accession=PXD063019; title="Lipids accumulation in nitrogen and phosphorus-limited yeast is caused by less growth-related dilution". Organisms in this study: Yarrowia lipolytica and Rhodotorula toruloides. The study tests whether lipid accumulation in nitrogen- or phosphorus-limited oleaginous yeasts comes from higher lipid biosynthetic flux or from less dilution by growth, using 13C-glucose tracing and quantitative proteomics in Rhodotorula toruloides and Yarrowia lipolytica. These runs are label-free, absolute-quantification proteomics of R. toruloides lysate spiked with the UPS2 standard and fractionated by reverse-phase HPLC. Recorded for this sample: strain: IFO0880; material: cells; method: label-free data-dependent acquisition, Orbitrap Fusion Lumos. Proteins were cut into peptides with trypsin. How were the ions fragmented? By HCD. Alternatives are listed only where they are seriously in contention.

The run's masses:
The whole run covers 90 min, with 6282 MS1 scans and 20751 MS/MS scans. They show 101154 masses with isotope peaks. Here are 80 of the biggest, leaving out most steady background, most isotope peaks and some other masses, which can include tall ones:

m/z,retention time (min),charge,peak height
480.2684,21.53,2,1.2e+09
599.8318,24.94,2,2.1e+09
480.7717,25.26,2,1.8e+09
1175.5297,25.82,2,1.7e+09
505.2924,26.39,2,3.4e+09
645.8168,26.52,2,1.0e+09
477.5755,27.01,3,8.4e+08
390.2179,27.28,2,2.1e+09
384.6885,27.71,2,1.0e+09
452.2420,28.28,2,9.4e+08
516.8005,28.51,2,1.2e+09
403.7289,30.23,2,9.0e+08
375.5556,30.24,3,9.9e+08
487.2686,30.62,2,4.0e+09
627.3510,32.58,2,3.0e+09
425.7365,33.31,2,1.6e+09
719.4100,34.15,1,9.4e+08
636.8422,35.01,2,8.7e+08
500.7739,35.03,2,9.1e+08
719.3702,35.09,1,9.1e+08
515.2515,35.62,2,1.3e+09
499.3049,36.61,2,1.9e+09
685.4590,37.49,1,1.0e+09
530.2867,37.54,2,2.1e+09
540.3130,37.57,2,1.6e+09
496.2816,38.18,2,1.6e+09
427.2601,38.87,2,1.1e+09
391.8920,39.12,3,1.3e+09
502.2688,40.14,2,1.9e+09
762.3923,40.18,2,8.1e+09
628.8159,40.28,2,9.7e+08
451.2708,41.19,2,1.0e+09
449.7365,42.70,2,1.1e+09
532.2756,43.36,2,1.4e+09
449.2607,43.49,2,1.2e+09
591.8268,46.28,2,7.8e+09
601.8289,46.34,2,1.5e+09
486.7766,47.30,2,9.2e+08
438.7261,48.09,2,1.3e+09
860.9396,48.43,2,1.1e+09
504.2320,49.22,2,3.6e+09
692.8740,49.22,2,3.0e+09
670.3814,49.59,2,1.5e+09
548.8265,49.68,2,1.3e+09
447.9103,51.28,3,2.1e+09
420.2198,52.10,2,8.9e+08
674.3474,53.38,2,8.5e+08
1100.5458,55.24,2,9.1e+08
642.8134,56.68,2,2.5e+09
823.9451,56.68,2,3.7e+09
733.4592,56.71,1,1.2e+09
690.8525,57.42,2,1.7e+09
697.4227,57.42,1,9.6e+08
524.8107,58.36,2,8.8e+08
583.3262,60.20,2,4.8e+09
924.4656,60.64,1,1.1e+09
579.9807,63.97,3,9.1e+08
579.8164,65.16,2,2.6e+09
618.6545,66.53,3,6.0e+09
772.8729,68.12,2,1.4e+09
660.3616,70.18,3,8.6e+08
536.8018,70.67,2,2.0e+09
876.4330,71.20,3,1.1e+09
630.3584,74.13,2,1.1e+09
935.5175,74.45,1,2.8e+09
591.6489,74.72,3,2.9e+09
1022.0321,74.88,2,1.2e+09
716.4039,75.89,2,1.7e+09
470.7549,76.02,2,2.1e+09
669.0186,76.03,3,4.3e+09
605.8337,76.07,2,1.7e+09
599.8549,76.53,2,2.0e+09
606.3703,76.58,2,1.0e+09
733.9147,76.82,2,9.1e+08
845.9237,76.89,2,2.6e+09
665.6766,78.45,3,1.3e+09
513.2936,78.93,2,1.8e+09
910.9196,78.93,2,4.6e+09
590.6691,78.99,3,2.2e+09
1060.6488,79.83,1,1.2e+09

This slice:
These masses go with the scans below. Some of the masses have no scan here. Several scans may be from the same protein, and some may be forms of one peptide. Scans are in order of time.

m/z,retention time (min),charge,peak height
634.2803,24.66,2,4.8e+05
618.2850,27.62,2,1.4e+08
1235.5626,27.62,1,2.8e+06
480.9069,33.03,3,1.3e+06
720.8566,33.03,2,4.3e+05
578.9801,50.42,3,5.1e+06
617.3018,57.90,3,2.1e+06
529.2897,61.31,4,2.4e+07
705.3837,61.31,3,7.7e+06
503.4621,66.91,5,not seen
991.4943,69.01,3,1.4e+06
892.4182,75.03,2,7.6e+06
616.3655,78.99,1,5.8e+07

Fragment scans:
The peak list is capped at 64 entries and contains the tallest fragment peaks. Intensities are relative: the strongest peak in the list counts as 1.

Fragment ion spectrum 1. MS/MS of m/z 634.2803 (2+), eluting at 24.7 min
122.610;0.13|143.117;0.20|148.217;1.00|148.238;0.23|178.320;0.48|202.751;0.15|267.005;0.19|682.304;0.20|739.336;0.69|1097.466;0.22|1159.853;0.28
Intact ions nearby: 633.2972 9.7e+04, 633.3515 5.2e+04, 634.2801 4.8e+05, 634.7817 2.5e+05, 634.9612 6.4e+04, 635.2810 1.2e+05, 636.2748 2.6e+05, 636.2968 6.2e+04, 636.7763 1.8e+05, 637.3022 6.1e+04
Ions assigned: 143.117 [a2], 682.304 [y5], 739.336 [y6], 1097.466 [y9]
Candidate peptides: {"AVDNEGTTW(diox)SR": "speculative"}

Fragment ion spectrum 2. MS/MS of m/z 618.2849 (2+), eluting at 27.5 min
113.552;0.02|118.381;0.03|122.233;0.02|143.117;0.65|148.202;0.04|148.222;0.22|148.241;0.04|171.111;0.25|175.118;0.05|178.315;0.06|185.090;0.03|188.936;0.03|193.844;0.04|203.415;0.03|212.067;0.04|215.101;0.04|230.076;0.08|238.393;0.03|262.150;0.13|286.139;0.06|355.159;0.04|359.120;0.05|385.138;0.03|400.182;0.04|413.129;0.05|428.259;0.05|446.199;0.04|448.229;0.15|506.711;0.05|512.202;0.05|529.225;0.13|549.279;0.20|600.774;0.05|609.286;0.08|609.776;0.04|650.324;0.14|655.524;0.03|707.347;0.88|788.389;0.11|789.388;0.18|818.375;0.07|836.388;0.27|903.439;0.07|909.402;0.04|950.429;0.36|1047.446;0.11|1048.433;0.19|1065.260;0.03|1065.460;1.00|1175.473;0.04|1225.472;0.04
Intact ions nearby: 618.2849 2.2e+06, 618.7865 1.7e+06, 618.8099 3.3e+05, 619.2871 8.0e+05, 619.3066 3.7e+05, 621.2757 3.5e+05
Ions assigned: 143.117 [a2], 171.111 [b2], 175.118 [y1], 215.101 [internal VD], 230.076 [internal DN], 262.150 [y2], 286.139 [b3], 359.120 [internal DNE], 400.182 [b4], 446.199 [internal GTTW], 448.229 [y3], 512.202 [b5-NH3], 529.225 [b5], 549.279 [y4], 609.286 [p-H2O++], 609.776 [p-NH3++], 650.324 [y5], 707.347 [y6], 818.375 [y7-H2O], 836.388 [y7], 950.429 [y8], 1047.446 [y9-H2O], 1048.433 [y9-NH3], 1065.460 [y9]
Candidate peptides: {"AVDNEGTTWSR": "firm"}

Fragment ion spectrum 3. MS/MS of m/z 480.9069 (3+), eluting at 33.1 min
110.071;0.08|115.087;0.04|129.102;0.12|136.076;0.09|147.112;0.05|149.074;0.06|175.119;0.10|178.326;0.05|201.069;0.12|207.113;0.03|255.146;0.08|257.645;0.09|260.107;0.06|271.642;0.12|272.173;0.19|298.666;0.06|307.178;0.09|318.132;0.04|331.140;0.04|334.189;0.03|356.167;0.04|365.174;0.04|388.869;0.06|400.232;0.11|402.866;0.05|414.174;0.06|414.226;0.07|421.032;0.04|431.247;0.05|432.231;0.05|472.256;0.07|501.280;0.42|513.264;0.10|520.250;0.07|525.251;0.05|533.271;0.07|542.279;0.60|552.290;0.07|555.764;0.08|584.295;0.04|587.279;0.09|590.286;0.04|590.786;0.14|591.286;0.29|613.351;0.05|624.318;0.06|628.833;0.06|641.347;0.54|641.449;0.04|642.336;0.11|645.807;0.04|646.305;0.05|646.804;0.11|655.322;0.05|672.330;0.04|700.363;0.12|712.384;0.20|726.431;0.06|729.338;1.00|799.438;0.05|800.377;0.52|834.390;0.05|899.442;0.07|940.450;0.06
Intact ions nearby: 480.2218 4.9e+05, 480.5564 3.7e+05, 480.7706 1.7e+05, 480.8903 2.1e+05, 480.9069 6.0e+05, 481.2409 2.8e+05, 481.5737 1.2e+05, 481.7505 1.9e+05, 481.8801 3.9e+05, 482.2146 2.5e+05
Ions assigned: 175.119 [y1], 255.146 [y2-NH3], 260.107 [internal MQ], 271.642 [b5++], 272.173 [y2], 356.167 [y5-H2O++], 365.174 [y5++], 400.232 [y3], 501.280 [y4], 525.251 [b5-NH3], 542.279 [b5], 613.351 [a6], 624.318 [b6-NH3], 641.347 [b6], 712.384 [b7], 729.338 [y5], 800.377 [y6], 899.442 [y7], 940.450 [b8]
Candidate peptides: {"KPGMQVAC(nem)TQPR": "firm"}

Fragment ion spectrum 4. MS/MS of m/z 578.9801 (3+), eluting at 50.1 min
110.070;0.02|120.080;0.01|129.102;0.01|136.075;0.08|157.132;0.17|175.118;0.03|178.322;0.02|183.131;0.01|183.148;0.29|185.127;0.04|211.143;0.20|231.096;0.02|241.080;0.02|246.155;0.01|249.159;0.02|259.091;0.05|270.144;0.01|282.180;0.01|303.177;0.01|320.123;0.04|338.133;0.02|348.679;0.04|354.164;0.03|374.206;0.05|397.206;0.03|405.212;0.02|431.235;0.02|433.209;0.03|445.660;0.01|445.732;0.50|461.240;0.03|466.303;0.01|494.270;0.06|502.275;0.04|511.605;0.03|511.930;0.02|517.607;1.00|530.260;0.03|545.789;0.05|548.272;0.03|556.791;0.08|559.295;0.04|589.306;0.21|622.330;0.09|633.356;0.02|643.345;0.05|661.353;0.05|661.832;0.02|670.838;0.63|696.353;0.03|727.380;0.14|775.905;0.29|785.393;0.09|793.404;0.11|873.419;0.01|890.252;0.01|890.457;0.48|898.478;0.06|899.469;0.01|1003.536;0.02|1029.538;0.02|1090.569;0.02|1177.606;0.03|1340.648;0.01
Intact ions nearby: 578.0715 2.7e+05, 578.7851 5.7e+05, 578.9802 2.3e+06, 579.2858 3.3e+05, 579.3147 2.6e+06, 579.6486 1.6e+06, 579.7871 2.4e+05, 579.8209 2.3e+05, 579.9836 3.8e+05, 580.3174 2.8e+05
Ions assigned: 110.070 [Imm-H], 136.075 [Imm-Y], 157.132 [a2], 175.118 [y1], 183.148 [internal IP-CO], 185.127 [b2], 211.143 [internal IP], 282.180 [b3], 303.177 [y2], 320.123 [internal YSS-H2O], 338.133 [internal YSS], 348.679 [y5++], 374.206 [internal PLY], 397.206 [y6++], 431.235 [y3], 445.732 [y7++], 461.240 [internal PLYS], 502.275 [y8++], 517.607 [y13+++], 545.789 [y9++], 548.272 [internal PLYSS], 559.295 [y4], 589.306 [y10++], 661.353 [internal PLYSSL], 661.832 [y11-H2O++], 670.838 [y11++], 696.353 [y5], 727.380 [y12++], 775.905 [y13++], 793.404 [y6], 890.457 [y7], 1003.536 [y8], 1090.569 [y9], 1177.606 [y10]
Candidate peptides: {"AIPLYSSLPPHQQQR": "firm"}
Apparently also in the isolation window: EELYQTFAR, charge 2, m/z 578.78; its peaks: 246.155 [y2], 259.091 [b2], 494.270 [y4], 622.330 [y5], 785.393 [y6], 898.478 [y7]

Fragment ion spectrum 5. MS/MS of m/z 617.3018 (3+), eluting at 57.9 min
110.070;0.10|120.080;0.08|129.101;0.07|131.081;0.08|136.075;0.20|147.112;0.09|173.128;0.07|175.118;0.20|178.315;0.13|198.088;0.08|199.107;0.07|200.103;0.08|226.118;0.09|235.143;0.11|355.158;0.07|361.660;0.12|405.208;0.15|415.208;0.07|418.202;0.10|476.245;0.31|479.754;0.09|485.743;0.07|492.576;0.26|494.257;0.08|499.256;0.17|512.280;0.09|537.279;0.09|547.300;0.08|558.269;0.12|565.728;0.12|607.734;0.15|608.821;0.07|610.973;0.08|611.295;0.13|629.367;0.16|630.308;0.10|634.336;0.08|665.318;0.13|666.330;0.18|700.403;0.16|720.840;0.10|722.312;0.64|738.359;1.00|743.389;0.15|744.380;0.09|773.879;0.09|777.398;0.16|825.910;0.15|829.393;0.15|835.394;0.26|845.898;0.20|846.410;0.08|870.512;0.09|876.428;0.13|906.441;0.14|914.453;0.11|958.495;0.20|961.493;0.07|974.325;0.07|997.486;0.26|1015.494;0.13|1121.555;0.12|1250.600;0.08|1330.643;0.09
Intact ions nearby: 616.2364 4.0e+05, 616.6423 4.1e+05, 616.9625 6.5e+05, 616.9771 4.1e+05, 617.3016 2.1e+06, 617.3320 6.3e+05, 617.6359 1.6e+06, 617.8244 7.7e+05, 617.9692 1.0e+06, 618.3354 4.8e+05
Ions assigned: -
Candidate peptides: unknown

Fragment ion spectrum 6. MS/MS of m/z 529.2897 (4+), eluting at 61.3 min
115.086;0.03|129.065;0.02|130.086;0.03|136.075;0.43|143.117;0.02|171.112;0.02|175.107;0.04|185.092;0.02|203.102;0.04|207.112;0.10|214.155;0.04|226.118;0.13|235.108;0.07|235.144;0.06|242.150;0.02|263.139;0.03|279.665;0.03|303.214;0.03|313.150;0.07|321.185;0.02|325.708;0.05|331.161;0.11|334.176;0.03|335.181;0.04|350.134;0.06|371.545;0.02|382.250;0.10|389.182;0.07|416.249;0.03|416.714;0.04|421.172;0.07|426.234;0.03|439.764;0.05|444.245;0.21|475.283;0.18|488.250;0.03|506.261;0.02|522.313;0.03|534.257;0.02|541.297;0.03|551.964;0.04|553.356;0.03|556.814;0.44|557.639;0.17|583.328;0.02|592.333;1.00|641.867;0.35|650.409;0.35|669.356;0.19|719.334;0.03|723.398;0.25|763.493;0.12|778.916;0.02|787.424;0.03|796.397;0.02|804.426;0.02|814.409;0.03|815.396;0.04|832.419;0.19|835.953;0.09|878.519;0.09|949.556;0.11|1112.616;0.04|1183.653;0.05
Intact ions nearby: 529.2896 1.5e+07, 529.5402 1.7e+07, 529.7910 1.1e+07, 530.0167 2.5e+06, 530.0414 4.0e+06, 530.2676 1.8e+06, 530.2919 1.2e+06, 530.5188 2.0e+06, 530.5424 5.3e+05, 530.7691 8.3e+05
Ions assigned: 130.086 [y1-NH3], 136.075 [Imm-Y], 143.117 [internal VA-CO], 171.112 [internal VA], 175.107 [a2], 185.092 [b2-H2O], 203.102 [b2], 207.112 [internal AY-CO], 214.155 [internal QI-CO], 226.118 [internal PQ], 235.108 [internal AY], 235.144 [internal YV-CO], 242.150 [internal QI], 263.139 [internal YV], 303.214 [y2], 313.150 [b3-H2O], 325.708 [y5++], 331.161 [b3], 334.176 [internal YVA], 350.134 [internal YAD], 371.545 [y9+++], 382.250 [y6++], 389.182 [internal PQY], 416.249 [a4], 421.172 [internal AYAD], 426.234 [b4-H2O], 439.764 [y7++], 444.245 [b4], 475.283 [y8++], 488.250 [internal PQYV], 541.297 [b5], 553.356 [y4], 556.814 [y9++], 557.639 [y14+++], 583.328 [y10-H2O++], 592.333 [y10++], 641.867 [y11++], 650.409 [y5], 669.356 [b6], 723.398 [y12++], 763.493 [y6], 778.916 [y13-NH3++], 787.424 [y13++], 804.426 [a7], 814.409 [b7-H2O], 815.396 [b7-NH3], 832.419 [b7], 835.953 [y14++], 878.519 [y7], 949.556 [y8], 1112.616 [y9], 1183.653 [y10]
Candidate peptides: {"TTQIPQYVAYADLPHLRK": "firm"}

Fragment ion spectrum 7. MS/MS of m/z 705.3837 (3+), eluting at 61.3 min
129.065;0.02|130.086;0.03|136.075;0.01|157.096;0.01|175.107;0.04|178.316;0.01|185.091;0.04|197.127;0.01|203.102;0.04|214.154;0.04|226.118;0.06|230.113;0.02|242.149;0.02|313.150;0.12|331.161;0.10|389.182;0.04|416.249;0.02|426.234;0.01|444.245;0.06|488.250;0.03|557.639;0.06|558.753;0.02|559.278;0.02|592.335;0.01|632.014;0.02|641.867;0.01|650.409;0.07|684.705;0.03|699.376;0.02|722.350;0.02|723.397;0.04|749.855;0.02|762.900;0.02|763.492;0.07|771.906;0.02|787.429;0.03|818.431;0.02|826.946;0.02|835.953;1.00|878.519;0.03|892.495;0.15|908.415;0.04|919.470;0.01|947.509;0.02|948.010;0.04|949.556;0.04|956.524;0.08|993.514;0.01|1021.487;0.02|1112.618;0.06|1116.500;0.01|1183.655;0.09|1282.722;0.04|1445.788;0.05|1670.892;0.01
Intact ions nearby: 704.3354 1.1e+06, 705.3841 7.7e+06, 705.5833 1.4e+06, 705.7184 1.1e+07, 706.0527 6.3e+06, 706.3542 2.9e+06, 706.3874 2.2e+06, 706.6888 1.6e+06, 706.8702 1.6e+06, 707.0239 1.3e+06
Same neutral mass as scan 6, in a different charge state and at about the same time. Recurring here: scan 6's y8, y9, y10, y10++, y11++, y12++, y13++ and y14++.
Ions assigned: 130.086 [y1-NH3], 136.075 [Imm-Y], 175.107 [a2], 185.091 [b2-H2O], 203.102 [b2], 214.154 [internal QI-CO], 226.118 [internal PQ], 230.113 [internal TQ], 242.149 [internal QI], 313.150 [b3-H2O], 331.161 [b3], 389.182 [internal PQY], 416.249 [a4], 426.234 [b4-H2O], 444.245 [b4], 488.250 [internal PQYV], 592.335 [y10++], 641.867 [y11++], 650.409 [y5], 699.376 [p-H2O+++], 722.350 [internal PQYVAY], 723.397 [y12++], 763.492 [y6], 787.429 [y13++], 826.946 [y14-H2O++], 835.953 [y14++], 878.519 [y7], 892.495 [y15++], 948.010 [y16-NH3++], 949.556 [y8], 956.524 [y16++], 1112.618 [y9], 1183.655 [y10], 1282.722 [y11], 1445.788 [y12], 1670.892 [y14]
Candidate peptides: {"TTQIPQYVAYADLPHLRK": "firm"}

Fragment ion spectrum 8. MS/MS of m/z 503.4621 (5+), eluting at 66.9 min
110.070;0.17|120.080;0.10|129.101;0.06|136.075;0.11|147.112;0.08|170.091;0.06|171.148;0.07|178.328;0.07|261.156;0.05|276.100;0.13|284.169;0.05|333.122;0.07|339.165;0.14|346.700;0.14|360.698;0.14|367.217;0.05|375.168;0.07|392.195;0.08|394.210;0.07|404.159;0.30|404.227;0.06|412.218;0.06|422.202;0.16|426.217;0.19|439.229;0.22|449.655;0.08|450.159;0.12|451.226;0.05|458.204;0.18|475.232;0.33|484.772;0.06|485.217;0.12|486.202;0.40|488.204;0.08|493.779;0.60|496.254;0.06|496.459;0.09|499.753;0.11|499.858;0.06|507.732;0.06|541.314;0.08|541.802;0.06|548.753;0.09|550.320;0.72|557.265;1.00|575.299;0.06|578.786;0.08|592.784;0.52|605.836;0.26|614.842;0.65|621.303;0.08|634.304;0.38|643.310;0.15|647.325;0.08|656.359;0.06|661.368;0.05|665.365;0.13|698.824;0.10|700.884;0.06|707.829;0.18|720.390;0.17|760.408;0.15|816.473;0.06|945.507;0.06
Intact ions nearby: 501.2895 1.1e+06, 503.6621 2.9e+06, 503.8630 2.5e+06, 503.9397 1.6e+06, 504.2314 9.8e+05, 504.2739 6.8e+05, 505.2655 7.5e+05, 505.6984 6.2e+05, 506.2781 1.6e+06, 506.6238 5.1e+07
Ions assigned: 110.070 [Imm-H], 120.080 [Imm-F], 129.101 [y1-H2O], 147.112 [y1], 171.148 [a2], 284.169 [y2], 360.698 [b6++], 367.217 [y9+++], 426.217 [b7++], 484.772 [y8-H2O++], 493.779 [y8++], 499.753 [b8++], 499.858 [p-H2O^5], 541.314 [y9-H2O++], 541.802 [y9-NH3++], 548.753 [b9-NH3++], 550.320 [y9++], 557.265 [b9++], 592.784 [b10++], 605.836 [y10-H2O++], 614.842 [y10++], 634.304 [b11-H2O++], 643.310 [b11++], 656.359 [y11-H2O++], 665.365 [y11++], 698.824 [b12-H2O++], 700.884 [y12++], 707.829 [b12++], 720.390 [b6]
Candidate peptides: {"VVNRNHMFDATEIFRTLGQHK": "firm"}

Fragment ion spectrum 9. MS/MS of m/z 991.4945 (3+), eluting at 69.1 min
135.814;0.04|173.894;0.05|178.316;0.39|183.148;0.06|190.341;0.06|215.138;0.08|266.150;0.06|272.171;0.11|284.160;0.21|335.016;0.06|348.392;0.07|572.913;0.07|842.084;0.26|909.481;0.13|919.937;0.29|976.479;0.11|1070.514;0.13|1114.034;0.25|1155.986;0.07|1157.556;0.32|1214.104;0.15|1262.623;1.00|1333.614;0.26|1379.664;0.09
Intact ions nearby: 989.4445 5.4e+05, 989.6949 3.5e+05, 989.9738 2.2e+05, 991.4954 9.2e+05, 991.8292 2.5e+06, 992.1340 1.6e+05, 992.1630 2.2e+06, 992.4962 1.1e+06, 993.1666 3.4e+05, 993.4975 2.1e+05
Ions assigned: 215.138 [b2], 284.160 [b3-H2O], 919.937 [y17++], 976.479 [y18++], 1070.514 [y20++], 1114.034 [y21++], 1157.556 [y22++], 1214.104 [y23++], 1262.623 [y24++], 1333.614 [y12], 1379.664 [y26++]
Candidate peptides: {"ITSFPLSSSTLPAVTHPDYDQQAAAQAR": "good"}

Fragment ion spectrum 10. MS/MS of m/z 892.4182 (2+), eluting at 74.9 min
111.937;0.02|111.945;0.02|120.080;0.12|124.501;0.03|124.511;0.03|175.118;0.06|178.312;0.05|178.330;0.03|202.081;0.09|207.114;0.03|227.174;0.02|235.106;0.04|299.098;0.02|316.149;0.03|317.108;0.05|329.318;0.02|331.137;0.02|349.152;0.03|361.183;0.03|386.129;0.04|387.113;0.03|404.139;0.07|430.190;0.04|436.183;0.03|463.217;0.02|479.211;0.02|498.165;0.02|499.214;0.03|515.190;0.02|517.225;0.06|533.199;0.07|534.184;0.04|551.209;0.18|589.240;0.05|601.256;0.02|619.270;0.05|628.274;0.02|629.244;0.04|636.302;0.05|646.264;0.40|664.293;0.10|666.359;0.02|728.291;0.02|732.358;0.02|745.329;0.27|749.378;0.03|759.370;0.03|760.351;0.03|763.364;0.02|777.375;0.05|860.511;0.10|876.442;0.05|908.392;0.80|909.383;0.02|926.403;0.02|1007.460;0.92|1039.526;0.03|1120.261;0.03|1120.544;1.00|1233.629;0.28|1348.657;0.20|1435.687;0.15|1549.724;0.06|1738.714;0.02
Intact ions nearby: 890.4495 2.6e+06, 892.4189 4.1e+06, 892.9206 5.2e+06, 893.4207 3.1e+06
Ions assigned: 120.080 [Imm-F], 175.118 [y1], 202.081 [internal SN], 207.114 [a2], 227.174 [internal II], 235.106 [b2], 299.098 [internal NSD-H2O], 316.149 [internal SDI], 317.108 [internal NSD], 331.137 [b3-H2O], 349.152 [b3], 361.183 [y3], 404.139 [internal SNSD], 430.190 [internal NSDI], 436.183 [b4], 533.199 [b5-H2O], 534.184 [b5-NH3], 551.209 [b5], 589.240 [y4], 636.302 [a6], 646.264 [y5], 664.293 [b6], 745.329 [y6], 749.378 [a7], 759.370 [b7-H2O], 760.351 [b7-NH3], 777.375 [b7], 876.442 [b8], 908.392 [y7], 1007.460 [y8], 1120.544 [y9], 1233.629 [y10], 1348.657 [y11], 1435.687 [y12], 1549.724 [y13]
Candidate peptides: {"FSNSDIIVYVGC(nem)GER": "firm"}

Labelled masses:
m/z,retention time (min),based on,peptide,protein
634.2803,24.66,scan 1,AVDNEGTTW(diox)SR (only a guess),"V-type proton ATPase catalytic subunit A (A0A0K3CE16), if the peptide is right"
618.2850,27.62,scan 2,AVDNEGTTWSR,V-type proton ATPase catalytic subunit A (A0A0K3CE16)
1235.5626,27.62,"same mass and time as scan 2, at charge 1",AVDNEGTTWSR,V-type proton ATPase catalytic subunit A (A0A0K3CE16)
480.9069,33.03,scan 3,KPGMQVAC(nem)TQPR,RNA helicase (A0A2T0AD62)
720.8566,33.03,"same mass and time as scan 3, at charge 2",KPGMQVAC(nem)TQPR,RNA helicase (A0A2T0AD62)
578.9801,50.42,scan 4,AIPLYSSLPPHQQQR,RNA helicase (A0A2T0AD62)
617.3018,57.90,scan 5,not assigned,-
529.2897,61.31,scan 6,TTQIPQYVAYADLPHLRK,RNA helicase (A0A2T0AD62)
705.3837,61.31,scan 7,TTQIPQYVAYADLPHLRK,RNA helicase (A0A2T0AD62)
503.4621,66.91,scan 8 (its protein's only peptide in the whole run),VVNRNHMFDATEIFRTLGQHK,BY PROTMAP: gi|472584505|gb|EMS22099.1| ER-derived vesicles protein ERV14 [Rhodosporidium toruloides NP11] gi|647395154|emb|CDR36370.1| RHTO0S02e01200g1_1 [Rhodosporidium toruloides] (A0A0K3CRQ9) (rests on one peptide)
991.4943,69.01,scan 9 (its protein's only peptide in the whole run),ITSFPLSSSTLPAVTHPDYDQQAAAQAR,RGS domain-containing protein (A0A0K3CKQ8) (rests on one peptide)
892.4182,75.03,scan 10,FSNSDIIVYVGC(nem)GER,V-type proton ATPase catalytic subunit A (A0A0K3CE16)
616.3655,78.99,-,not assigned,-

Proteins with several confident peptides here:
- Scans 2 and 10: 2 peptides of V-type proton ATPase catalytic subunit A (FGENESH: predicted gene_7.230, A0A0K3CE16). These scans cover residues 271-285 and 574-584 of its 631 residues. Scan 1 may belong here too.
- Scans 3, 4, 6 and 7: 3 peptides of RNA helicase (AAT19DRAFT_12967, A0A2T0AD62). These scans cover residues 114-142 and 332-346 of its 825 residues.